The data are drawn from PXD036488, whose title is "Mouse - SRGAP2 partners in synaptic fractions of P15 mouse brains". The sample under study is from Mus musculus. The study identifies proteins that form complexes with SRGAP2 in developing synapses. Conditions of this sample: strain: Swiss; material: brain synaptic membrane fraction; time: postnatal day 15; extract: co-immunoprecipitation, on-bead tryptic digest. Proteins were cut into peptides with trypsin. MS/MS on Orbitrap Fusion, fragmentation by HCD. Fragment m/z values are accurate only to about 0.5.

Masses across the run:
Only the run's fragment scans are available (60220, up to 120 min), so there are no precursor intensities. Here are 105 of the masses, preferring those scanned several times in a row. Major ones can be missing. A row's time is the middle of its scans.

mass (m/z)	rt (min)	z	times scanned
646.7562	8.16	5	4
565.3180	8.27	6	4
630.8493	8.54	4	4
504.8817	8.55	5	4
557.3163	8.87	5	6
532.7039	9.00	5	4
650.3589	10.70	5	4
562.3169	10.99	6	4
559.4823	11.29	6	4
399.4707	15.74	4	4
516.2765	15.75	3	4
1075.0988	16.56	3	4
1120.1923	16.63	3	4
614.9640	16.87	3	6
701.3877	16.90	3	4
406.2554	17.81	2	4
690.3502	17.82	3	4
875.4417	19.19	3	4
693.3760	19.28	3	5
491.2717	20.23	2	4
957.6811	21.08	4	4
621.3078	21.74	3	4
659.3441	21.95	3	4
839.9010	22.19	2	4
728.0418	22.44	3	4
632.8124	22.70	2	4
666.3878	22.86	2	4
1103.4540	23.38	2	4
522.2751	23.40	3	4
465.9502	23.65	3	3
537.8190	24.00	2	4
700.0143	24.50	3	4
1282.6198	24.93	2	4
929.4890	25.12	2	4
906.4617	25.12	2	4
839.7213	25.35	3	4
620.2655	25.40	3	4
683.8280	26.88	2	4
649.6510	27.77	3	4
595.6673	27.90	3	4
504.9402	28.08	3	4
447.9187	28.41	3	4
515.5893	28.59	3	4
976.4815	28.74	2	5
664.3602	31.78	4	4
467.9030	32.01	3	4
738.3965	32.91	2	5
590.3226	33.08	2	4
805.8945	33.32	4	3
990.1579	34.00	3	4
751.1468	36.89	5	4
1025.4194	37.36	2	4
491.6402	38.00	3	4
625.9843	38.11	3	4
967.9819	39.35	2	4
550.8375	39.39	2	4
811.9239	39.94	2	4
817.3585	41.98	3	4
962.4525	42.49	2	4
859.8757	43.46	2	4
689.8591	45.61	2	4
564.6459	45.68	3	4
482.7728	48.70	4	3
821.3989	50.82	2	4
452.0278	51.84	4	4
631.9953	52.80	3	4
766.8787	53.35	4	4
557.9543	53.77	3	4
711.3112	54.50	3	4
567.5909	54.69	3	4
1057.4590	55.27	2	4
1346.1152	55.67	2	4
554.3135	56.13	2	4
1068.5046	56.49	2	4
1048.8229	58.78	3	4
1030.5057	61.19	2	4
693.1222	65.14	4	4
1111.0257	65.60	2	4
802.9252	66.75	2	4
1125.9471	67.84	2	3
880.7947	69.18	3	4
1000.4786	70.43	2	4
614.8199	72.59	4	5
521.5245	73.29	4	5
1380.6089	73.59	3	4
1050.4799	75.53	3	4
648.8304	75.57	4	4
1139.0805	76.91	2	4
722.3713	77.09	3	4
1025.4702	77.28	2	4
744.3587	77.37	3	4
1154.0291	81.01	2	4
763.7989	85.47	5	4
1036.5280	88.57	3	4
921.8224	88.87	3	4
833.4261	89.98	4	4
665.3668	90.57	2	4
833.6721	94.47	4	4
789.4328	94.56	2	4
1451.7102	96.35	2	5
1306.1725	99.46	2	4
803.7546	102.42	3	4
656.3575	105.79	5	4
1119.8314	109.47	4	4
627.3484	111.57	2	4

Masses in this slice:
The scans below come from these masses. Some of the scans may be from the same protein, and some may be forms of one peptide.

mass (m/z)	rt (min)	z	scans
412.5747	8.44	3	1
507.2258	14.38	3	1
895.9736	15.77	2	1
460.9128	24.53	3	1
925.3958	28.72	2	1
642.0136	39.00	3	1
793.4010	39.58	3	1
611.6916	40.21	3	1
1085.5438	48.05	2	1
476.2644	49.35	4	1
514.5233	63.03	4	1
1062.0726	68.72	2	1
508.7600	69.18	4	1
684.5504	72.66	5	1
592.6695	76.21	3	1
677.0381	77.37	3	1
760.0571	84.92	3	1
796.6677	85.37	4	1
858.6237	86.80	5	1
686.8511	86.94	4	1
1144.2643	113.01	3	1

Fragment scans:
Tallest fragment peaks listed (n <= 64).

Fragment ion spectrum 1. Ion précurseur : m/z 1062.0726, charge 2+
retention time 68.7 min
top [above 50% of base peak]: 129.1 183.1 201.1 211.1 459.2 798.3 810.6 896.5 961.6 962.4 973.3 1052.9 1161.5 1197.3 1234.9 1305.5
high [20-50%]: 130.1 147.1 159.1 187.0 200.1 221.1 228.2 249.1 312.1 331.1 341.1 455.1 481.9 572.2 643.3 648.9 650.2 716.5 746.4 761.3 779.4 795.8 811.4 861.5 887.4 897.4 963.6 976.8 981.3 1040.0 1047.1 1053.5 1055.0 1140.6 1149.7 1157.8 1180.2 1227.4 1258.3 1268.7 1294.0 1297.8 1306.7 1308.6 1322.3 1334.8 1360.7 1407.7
Fragment ions: 147.1 -> y1+; 331.1 -> y3+; 459.2 -> y5+; 716.5 -> y8+; 481.9 -> y10++; 201.1 -> b2+; 973.3 -> b9+; 1161.5 -> b11+; 1308.6 -> b12+; 1407.7 -> b13+; 129.1 -> y1-H2O+; 200.1 -> y2-H2O+; 183.1 -> b2-H2O+; 1052.9 -> p-H2O++
Suggested sequence: SLAERLTSDTSFVGTVGALAK - probable, 90%

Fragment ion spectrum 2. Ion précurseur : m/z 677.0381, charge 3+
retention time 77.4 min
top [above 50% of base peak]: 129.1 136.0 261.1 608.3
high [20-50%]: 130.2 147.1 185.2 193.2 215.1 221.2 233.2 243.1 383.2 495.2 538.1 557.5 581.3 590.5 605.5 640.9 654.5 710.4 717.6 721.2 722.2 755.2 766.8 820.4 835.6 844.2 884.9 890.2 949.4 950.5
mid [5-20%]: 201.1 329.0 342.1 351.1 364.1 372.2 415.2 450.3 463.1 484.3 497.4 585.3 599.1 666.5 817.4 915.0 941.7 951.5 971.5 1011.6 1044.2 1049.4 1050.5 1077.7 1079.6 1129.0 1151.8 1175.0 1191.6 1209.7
Fragment ions: 147.1 -> y1+; 364.1 -> y3+; 495.2 -> y4+; 608.3 -> y5+; 721.2 -> y6+; 820.4 -> y7+; 949.4 -> y8+; 1191.6 -> y10+; 766.8 -> y13++; 835.6 -> y14++; 557.5 -> y14+++; 941.7 -> y16++; 710.4 -> b6+; 484.3 -> b8++; 1209.7 -> b10+; 605.5 -> b10++; 129.1 -> y1-H2O+; 342.1 -> b3-H2O+; 233.2 -> a2+; 243.1 -> b2-H2O+ or y2-H2O+; 261.1 -> y2+ or b2+; 590.5 -> y15+++ or b15+++; 884.9 -> y15++ or b15++; 722.2 -> y6+ isotope
Suggested sequence: FLVHNVKELEVLLMCNK - confident, 99%

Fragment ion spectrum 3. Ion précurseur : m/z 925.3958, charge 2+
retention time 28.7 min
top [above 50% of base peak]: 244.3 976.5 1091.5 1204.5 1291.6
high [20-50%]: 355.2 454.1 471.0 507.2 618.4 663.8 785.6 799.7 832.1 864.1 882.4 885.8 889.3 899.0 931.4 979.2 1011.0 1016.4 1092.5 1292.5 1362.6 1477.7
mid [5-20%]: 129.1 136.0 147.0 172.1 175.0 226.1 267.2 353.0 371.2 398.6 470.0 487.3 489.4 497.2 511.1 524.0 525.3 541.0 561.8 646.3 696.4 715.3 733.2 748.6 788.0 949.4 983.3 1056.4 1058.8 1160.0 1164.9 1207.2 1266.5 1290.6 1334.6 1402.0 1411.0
Fragment ions: 147.0 -> y1+; 244.3 -> y2+; 487.3 -> y4+; 618.4 -> y5+; 733.2 -> y6+; 832.1 -> y7+; 889.3 -> y8+; 976.5 -> y9+; 1091.5 -> y10+; 1204.5 -> y11+; 1291.6 -> y12+; 1362.6 -> y13+; 172.1 -> b2+; 646.3 -> b7+; 129.1 -> y1-H2O+; 226.1 -> y2-H2O+; 715.3 -> y6-H2O+; 470.0 -> b5-H2O+; 471.0 -> b5-NH3+; 355.2 -> b4-H2O+ or y3-H2O+; 1477.7 -> y14+ or b15+; 1092.5 -> y10+ isotope; 1292.5 -> y12+ isotope
Suggested sequence: NGSNDASLDSGVDMNEPK - confident, 99%

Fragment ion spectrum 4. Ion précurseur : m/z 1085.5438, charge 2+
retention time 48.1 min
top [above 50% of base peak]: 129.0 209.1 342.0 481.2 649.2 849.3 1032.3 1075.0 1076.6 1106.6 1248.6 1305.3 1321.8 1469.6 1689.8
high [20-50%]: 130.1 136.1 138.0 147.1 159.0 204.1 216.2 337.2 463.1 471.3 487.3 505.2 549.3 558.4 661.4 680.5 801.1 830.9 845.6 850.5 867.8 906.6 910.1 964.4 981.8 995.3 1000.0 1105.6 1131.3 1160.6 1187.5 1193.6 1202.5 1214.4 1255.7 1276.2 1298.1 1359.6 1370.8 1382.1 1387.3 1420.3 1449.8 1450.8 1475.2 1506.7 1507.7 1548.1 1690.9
Fragment ions: 147.1 -> y1+; 487.3 -> y4+; 1321.8 -> y12+; 661.4 -> y12++; 1689.8 -> y16+; 845.6 -> y16++; 209.1 -> b2+; 337.2 -> b4+; 481.2 -> b6+; 649.2 -> b8+; 849.3 -> b10+; 906.6 -> b11+; 129.0 -> y1-H2O+; 463.1 -> b6-H2O+; 1076.6 -> p-H2O++; 850.5 -> b10+ isotope; 1690.9 -> y16+ isotope
Suggested sequence: HAGAGSPATVGSMDTLETVQLK - probable, 90%

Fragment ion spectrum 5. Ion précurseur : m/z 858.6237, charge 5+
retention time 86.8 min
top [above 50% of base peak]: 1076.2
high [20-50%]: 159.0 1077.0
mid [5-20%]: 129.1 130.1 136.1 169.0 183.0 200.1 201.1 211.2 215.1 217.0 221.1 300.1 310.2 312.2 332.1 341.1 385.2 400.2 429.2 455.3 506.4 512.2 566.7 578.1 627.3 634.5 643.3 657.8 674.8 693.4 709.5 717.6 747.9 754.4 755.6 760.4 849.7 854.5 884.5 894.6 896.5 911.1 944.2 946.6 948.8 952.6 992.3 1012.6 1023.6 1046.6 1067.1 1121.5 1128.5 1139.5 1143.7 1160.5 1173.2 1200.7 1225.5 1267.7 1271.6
Fragment ions: 400.2 -> y3+; 754.4 -> y6+; 952.6 -> y8+; 1023.6 -> y9+; 512.2 -> y9++; 1267.7 -> y11+; 634.5 -> y11++; 992.3 -> y18++; 1076.2 -> y20++; 755.6 -> y21+++; 1225.5 -> y22++; 944.2 -> y25+++; 341.1 -> b3+; 1160.5 -> b9+; 129.1 -> y1-H2O+; 130.1 -> y1-NH3+; 1121.5 -> y10-NH3+; 1067.1 -> y20-H2O++; 211.2 -> b2-NH3+; 760.4 -> b6-NH3+; 1143.7 -> b9-NH3+; 200.1 -> a2+; 136.1 -> imm Y; 159.0 -> imm W
Suggested sequence: QVLLHWGYYPDSYDTWIPASEIEASVEDAPTPEKPRK as its M+1 isotope - probable, 90%

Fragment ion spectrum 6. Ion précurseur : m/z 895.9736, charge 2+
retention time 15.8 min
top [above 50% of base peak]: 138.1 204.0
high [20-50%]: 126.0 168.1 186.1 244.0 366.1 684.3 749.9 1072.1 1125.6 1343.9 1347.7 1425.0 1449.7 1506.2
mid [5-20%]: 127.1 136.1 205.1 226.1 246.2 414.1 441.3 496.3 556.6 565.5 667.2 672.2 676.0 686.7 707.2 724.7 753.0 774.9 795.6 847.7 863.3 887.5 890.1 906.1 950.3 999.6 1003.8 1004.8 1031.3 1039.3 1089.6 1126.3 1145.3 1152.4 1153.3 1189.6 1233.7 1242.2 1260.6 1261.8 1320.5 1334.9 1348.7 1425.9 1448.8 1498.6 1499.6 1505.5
Fragment ions: 246.2 -> y2+; 684.3 -> y6+; 1189.6 -> y10+; 1260.6 -> y11+; 1347.7 -> y12+; 1448.8 -> y13+; 724.7 -> y13++; 774.9 -> y14++; 244.0 -> b3+; 226.1 -> b3-H2O+; 1348.7 -> y12+ isotope
Suggested sequence: SGVVTSATFEQPGRQVK - confident, 99%

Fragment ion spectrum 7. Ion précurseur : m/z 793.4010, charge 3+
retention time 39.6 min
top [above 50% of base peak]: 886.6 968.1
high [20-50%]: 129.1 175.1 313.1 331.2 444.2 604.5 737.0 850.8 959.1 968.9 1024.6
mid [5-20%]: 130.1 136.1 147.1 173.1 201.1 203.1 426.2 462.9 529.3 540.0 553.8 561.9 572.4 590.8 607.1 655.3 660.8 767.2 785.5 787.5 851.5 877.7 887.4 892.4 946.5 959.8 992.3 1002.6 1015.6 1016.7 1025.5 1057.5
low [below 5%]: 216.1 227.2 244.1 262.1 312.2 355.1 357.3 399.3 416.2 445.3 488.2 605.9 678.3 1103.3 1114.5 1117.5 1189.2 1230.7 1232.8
Fragment ions: 175.1 -> y1+; 655.3 -> y11++; 737.0 -> y12++; 850.8 -> y14++; 886.6 -> y15++; 968.1 -> y16++; 203.1 -> b2+; 444.2 -> b4+; 607.1 -> b5+; 678.3 -> b6+; 785.5 -> y13-H2O++; 877.7 -> y15-H2O++; 959.1 -> y16-H2O++; 426.2 -> b4-H2O+; 313.1 -> b3-H2O+ or y2-H2O+; 331.2 -> y2+ or b3+; 590.8 -> y10++ or b10-H2O++; 1015.6 -> b18-H2O++ or y17-H2O++; 1024.6 -> y17++ or b18++; 787.5 -> p-H2O+++; 136.1 -> imm Y; 445.3 -> b4+ isotope
Suggested sequence: DSQLYALDYETLTRPHSGRR - confident, 99%

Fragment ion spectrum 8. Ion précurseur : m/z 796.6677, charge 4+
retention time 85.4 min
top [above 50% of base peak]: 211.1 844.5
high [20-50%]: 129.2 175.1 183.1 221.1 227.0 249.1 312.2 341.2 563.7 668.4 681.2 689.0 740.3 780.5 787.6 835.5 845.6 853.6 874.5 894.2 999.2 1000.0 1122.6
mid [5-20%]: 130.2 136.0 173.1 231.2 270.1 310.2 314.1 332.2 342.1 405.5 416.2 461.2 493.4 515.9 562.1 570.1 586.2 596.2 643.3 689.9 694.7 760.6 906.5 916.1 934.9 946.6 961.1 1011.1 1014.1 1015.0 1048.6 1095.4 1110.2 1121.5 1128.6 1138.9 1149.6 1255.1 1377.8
Fragment ions: no ion series assigned
Suggested sequence: unidentified

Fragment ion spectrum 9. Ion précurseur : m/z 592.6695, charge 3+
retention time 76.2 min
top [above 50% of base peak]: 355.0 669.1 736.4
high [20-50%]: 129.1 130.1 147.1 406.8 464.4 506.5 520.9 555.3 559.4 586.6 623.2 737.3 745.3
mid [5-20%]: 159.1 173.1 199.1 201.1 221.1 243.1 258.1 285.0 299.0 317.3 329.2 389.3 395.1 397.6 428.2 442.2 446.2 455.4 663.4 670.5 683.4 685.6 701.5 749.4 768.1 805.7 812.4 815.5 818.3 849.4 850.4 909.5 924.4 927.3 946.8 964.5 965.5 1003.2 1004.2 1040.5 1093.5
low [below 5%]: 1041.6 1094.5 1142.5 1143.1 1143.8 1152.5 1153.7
Fragment ions: 147.1 -> y1+; 389.3 -> y3+; 623.2 -> y5+; 736.4 -> y6+; 849.4 -> y7+; 964.5 -> y8+; 1093.5 -> y9+; 173.1 -> b2+; 329.2 -> b3+; 442.2 -> b4+; 555.3 -> b5+; 683.4 -> b6+; 812.4 -> b7+; 406.8 -> b7++; 927.3 -> b8+; 464.4 -> b8++; 1040.5 -> b9+; 520.9 -> b9++; 815.5 -> b14++; 129.1 -> y1-H2O+; 258.1 -> y2-H2O+; 909.5 -> b8-H2O+; 455.4 -> b8-H2O++; 586.6 -> p-H2O+++; 737.3 -> y6+ isotope; 850.4 -> y7+ isotope; 965.5 -> y8+ isotope; 1041.6 -> b9+ isotope; 1094.5 -> y9+ isotope
Suggested sequence: DGRILKEDILSFLEK - confident, 99%

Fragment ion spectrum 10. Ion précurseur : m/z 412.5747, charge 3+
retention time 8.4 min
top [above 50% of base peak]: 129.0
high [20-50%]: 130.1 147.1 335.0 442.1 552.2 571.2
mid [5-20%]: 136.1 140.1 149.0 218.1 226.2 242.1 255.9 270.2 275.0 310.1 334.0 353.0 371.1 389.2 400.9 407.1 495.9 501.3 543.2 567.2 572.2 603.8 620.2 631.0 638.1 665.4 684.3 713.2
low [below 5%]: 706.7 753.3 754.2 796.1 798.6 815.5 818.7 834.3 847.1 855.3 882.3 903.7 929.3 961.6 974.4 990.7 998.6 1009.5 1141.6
Fragment ions: 147.1 -> y1+; 310.1 -> y2+; 552.2 -> y4+; 665.4 -> y5+; 270.2 -> b2+; 371.1 -> b3+; 442.1 -> b4+; 571.2 -> b5+; 684.3 -> b6+; 353.0 -> b3-H2O+; 242.1 -> a2+; 129.0 -> a1+ or y1-H2O+; 572.2 -> b5+ isotope
Suggested sequence: RITAELNKYK - confident, 99%

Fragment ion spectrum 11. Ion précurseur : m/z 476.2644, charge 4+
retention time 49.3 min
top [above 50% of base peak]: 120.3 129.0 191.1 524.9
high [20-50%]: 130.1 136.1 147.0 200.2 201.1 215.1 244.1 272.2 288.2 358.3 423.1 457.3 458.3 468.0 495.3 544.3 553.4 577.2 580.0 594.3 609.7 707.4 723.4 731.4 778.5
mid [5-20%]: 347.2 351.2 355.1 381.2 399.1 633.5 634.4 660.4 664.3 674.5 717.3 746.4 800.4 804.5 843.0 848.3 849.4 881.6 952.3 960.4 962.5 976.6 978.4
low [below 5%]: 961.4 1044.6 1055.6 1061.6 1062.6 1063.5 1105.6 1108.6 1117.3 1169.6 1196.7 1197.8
Fragment ions: 147.0 -> y1+; 347.2 -> y3+; 717.3 -> y6+; 848.3 -> y7+; 976.6 -> y8+; 1105.6 -> y9+; 553.4 -> y9++; 674.5 -> y11++; 731.4 -> y12++; 200.2 -> b2+; 778.5 -> b13++; 129.0 -> y1-H2O+; 544.3 -> y9-H2O++; 843.0 -> y14-H2O++; 423.1 -> b4-H2O+
Suggested sequence: QALQNELEKMKELSLK - confident, 98%

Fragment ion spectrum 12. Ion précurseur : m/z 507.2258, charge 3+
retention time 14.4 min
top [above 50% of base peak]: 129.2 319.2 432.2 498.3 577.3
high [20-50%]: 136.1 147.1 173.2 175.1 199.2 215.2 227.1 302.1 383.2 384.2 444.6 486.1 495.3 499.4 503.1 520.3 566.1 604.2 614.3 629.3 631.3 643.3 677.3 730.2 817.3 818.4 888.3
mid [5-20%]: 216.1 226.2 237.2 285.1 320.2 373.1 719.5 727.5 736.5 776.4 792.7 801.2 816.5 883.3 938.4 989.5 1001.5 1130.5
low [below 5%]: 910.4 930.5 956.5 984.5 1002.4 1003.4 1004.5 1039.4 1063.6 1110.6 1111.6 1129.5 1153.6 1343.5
Fragment ions: 175.1 -> y1+; 373.1 -> y3+; 801.2 -> y8+; 888.3 -> y9+; 444.6 -> y9++; 989.5 -> y10+; 495.3 -> y10++; 719.5 -> b7+; 614.3 -> b6-H2O+; 1129.5 -> b12-H2O+; 1130.5 -> b12-NH3+; 604.2 -> a6+
Suggested sequence: QEEGSTSQEGGGTPR - likely, 70%

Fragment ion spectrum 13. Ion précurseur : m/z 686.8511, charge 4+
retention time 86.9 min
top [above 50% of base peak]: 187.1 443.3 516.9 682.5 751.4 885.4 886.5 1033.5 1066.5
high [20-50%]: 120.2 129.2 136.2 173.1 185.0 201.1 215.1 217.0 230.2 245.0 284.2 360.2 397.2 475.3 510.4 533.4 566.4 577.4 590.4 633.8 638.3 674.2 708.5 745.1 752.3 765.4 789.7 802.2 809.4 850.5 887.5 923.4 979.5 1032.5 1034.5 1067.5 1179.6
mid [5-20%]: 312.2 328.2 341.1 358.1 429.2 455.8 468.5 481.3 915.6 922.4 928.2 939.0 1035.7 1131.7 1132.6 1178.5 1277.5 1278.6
Fragment ions: 284.2 -> y2+; 397.2 -> y3+; 510.4 -> y4+; 638.3 -> y5+; 751.4 -> y6+; 850.5 -> y7+; 979.5 -> y8+; 1066.5 -> y9+; 1179.6 -> y10+; 590.4 -> y10++; 633.8 -> y11++; 230.2 -> b2+; 468.5 -> b8++; 1278.6 -> b12+; 939.0 -> b18-H2O++; 674.2 -> b6-H2O+ or b13-H2O++; 682.5 -> p-H2O++++; 120.2 -> imm F; 752.3 -> y6+ isotope; 1067.5 -> y9+ isotope
Suggested sequence: QTFDEADKNGDGSLSISEVLQLLHK - confident, 99%

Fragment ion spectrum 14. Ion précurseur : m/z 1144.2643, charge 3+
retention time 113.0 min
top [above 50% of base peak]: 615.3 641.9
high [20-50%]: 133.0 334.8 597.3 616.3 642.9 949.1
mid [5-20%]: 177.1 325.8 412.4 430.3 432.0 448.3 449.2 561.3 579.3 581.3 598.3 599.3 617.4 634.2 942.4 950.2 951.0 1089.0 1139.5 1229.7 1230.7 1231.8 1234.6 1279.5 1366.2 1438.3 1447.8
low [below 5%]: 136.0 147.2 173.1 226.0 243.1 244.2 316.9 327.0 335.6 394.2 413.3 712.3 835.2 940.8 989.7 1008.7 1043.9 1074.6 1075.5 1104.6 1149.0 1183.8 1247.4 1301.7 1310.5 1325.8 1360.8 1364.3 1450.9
Fragment ions: no ion series assigned
Suggested sequence: none found

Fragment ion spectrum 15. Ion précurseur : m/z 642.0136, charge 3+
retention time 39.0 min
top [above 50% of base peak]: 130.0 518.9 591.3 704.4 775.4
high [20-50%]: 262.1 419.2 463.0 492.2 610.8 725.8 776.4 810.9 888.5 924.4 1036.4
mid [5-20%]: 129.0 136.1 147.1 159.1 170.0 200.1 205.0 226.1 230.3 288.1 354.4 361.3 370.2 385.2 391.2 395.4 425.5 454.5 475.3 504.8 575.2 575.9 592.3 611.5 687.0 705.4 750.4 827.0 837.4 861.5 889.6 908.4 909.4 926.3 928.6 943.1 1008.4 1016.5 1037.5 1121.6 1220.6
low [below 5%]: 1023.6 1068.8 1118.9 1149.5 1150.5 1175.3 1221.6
Fragment ions: 262.1 -> y2+; 391.2 -> y3+; 492.2 -> y4+; 591.3 -> y5+; 704.4 -> y6+; 775.4 -> y7+; 888.5 -> y8+; 1016.5 -> y9+; 837.4 -> b7+; 419.2 -> b7++; 908.4 -> b8+; 454.5 -> b8++; 1036.4 -> b9+; 518.9 -> b9++; 1149.5 -> b10+; 575.2 -> b10++; 1220.6 -> b11+; 610.8 -> b11++; 159.1 -> a2+; 592.3 -> y5+ isotope; 705.4 -> y6+ isotope; 776.4 -> y7+ isotope; 909.4 -> b8+ isotope; 1037.5 -> b9+ isotope; 1221.6 -> b11+ isotope
Suggested sequence: SVHRDLEAQIAIVTESR - confident, 99%

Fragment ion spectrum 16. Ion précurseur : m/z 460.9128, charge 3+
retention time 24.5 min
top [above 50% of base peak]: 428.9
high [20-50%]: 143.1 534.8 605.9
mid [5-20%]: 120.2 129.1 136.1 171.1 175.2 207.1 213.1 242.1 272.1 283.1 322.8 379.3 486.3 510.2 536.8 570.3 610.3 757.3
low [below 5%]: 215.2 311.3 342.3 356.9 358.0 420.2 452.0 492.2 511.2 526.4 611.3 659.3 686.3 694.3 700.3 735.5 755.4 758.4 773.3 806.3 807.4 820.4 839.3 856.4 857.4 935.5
Fragment ions: 175.2 -> y1+; 322.8 -> y5++; 856.4 -> y7+; 428.9 -> y7++; 486.3 -> y8++; 534.8 -> y9++; 570.3 -> y10++; 605.9 -> y11++; 171.1 -> b2+; 242.1 -> b3+; 143.1 -> a2+; 857.4 -> y7+ isotope
Suggested sequence: GLAAPDPDLERAR - confident, 99%

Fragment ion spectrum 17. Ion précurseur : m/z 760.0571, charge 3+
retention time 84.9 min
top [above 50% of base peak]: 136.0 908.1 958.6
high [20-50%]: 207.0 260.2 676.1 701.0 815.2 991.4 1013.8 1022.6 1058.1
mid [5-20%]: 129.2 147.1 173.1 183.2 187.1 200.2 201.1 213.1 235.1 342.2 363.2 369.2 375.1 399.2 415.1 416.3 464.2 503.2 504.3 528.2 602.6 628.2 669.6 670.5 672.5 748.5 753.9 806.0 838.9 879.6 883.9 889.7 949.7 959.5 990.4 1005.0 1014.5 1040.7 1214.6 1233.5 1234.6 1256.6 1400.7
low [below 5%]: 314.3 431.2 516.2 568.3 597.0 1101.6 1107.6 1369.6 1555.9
Fragment ions: 147.1 -> y1+; 260.2 -> y2+; 375.1 -> y3+; 1101.6 -> y9+; 1214.6 -> y10+; 672.5 -> y11++; 1400.7 -> y12+; 701.0 -> y12++; 815.2 -> y14++; 908.1 -> y16++; 958.6 -> y17++; 1022.6 -> y18++; 235.1 -> b2+; 363.2 -> b3+; 464.2 -> b4+; 129.2 -> y1-H2O+; 806.0 -> y14-H2O++; 949.7 -> y17-H2O++; 1013.8 -> y18-H2O++; 676.1 -> y18-H2O+++; 207.0 -> a2+; 879.6 -> y15++ or b16-H2O++; 136.0 -> imm Y
Suggested sequence: YAQTGEIDGELLRSLEQDLK - confident, 99%

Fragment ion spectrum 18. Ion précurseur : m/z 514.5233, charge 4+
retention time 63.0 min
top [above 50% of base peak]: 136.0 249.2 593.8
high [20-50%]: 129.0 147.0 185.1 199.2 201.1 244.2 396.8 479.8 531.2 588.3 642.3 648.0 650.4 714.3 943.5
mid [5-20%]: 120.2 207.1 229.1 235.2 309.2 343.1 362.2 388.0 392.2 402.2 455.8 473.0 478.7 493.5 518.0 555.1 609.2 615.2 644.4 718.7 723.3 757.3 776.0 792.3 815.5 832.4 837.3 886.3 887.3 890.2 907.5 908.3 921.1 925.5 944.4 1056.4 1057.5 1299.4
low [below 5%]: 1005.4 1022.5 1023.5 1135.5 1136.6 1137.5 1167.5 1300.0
Fragment ions: 147.0 -> y1+; 244.2 -> y2+; 531.2 -> y4+; 644.4 -> y5+; 757.3 -> y6+; 886.3 -> y7+; 943.5 -> y8+; 1056.4 -> y9+; 650.4 -> y11++; 479.8 -> y12+++; 776.0 -> y13++; 890.2 -> y15++; 648.0 -> y16+++; 392.2 -> b3+; 129.0 -> y1-H2O+; 249.2 -> a2+; 593.8 -> y10++ or y15+++; 136.0 -> imm Y; 944.4 -> y8+ isotope; 1057.5 -> y9+ isotope
Suggested sequence: LYDLNHNEIGELIRMPK - confident, 99%

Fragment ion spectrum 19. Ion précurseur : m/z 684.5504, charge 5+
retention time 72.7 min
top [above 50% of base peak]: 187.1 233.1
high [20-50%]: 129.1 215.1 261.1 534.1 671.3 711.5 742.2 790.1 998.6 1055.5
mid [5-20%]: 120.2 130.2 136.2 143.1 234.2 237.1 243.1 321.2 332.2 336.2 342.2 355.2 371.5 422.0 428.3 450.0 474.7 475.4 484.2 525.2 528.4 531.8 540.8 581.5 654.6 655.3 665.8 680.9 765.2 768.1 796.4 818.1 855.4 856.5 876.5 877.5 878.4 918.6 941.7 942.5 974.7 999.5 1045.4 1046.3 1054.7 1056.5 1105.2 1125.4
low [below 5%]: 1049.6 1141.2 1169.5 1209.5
Fragment ions: 321.2 -> y3+; 534.1 -> y5+; 671.3 -> y6+; 336.2 -> y6++; 742.2 -> y7+; 855.4 -> y8+; 428.3 -> y8++; 1055.5 -> y10+; 528.4 -> y10++; 261.1 -> b2+; 484.2 -> b8++; 540.8 -> b9++; 711.5 -> b12++; 768.1 -> b13++; 1049.6 -> b18++; 129.1 -> y1-H2O+; 243.1 -> b2-H2O+; 342.2 -> b3-H2O+; 233.1 -> a2+; 332.2 -> a3+; 136.2 -> imm Y; 1056.5 -> y10+ isotope
Suggested sequence: FLVHNVKELEVLLMCNKSYCAEIAHNVSSK - confident, 99%

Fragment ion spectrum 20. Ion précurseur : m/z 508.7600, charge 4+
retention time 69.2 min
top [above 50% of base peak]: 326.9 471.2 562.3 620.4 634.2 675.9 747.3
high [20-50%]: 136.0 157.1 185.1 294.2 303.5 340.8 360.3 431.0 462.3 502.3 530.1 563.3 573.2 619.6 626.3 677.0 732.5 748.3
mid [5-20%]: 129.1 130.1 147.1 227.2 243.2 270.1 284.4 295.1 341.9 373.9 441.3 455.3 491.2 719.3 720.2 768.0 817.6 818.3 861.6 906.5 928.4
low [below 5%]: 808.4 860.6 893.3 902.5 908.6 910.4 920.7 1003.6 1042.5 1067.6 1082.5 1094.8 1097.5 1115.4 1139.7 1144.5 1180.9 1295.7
Fragment ions: 303.5 -> y2+; 908.6 -> y7+; 562.3 -> y9++; 626.3 -> y10++; 340.8 -> b6++; 455.3 -> b8++; 619.6 -> b11++; 157.1 -> y1-H2O+; 920.7 -> b16-H2O++
Suggested sequence: ECGWGFTQKSNLIKHQR - confident, 99%

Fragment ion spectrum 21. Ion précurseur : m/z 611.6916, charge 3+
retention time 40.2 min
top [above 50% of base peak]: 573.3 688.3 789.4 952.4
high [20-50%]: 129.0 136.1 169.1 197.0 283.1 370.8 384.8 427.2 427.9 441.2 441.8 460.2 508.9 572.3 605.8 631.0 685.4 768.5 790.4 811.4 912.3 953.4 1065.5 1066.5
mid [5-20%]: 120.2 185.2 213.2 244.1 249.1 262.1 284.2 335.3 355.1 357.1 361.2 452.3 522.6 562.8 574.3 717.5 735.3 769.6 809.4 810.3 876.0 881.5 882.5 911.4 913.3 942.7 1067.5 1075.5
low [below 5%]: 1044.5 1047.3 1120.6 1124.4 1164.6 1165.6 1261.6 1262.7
Fragment ions: 262.1 -> y2+; 361.2 -> y3+; 460.2 -> y4+; 573.3 -> y5+; 688.3 -> y6+; 789.4 -> y7+; 952.4 -> y8+; 1065.5 -> y9+; 1164.6 -> y10+; 1261.6 -> y11+; 244.1 -> b2+; 572.3 -> b5+; 335.3 -> b6++; 768.5 -> b7+; 384.8 -> b7++; 881.5 -> b8+; 441.2 -> b8++; 1044.5 -> b9+; 522.6 -> b9++; 631.0 -> b11++; 605.8 -> p-H2O+++; 136.1 -> imm Y; 574.3 -> y5+ isotope; 769.6 -> b7+ isotope; 790.4 -> y7+ isotope; 882.5 -> b8+ isotope; 953.4 -> y8+ isotope; 1066.5 -> y9+ isotope; 1165.6 -> y10+ isotope; 1262.7 -> y11+ isotope
Suggested sequence: SRSLKPVLYTDLVVSR - confident, 99%

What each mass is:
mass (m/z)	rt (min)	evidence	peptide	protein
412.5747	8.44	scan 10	RITAELNKYK	Mtcl3
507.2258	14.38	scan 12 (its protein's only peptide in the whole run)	QEEGSTSQEGGGTPR (uncertain)	Nol12, if the peptide is right (rests on one peptide)
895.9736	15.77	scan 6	SGVVTSATFEQPGRQVK	Pgs1
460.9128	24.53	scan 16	GLAAPDPDLERAR	Tspyl5
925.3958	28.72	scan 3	NGSNDASLDSGVDMNEPK	Fam171a1
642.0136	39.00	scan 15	SVHRDLEAQIAIVTESR	Pgs1
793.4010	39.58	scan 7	DSQLYALDYETLTRPHSGRR	Mrps34
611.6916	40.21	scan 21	SRSLKPVLYTDLVVSR	Psd
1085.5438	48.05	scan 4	HAGAGSPATVGSMDTLETVQLK	Tspyl5
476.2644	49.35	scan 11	QALQNELEKMKELSLK	Mtcl3
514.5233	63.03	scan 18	LYDLNHNEIGELIRMPK	Snrnp200
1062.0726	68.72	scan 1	SLAERLTSDTSFVGTVGALAK	Tspyl5
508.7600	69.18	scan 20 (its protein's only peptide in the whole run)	ECGWGFTQKSNLIKHQR	Prdm9 (rests on one peptide)
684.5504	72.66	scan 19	FLVHNVKELEVLLMCNKSYCAEIAHNVSSK	Rpl32
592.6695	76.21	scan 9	DGRILKEDILSFLEK	Dbt
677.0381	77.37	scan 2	FLVHNVKELEVLLMCNK	Rpl32
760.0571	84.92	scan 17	YAQTGEIDGELLRSLEQDLK	Mtcl3
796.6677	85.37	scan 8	unlabelled	-
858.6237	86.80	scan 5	QVLLHWGYYPDSYDTWIPASEIEASVEDAPTPEKPRK as its M+1 isotope	Smarcc2
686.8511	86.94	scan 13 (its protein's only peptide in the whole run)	QTFDEADKNGDGSLSISEVLQLLHK	Plch2 (rests on one peptide)
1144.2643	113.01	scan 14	unlabelled	-

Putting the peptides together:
- Scans 1, 4 and 16: 3 peptides of Testis-specific Y-encoded-like protein 5 (Tspyl5, Q69ZB3). These scans cover residues 92-125 and 184-205 of its 406 residues.
- Scans 2 and 19: 2 peptides of Large ribosomal subunit protein eL32 (Rpl32, P62911). These scans cover residues 77-106 of its 135 residues.
- Scans 6 and 15: 2 peptides of CDP-diacylglycerol--glycerol-3-phosphate 3-phosphatidyltransferase, mitochondrial (Pgs1, Q8BHF7). These scans cover residues 490-506 and 523-539 of its 553 residues.
- Scans 10, 11 and 17: 3 peptides of Microtubule cross-linking factor 3 (Mtcl3, Q6NZL0). These scans cover residues 421-440, 482-497 and 670-679 of its 945 residues.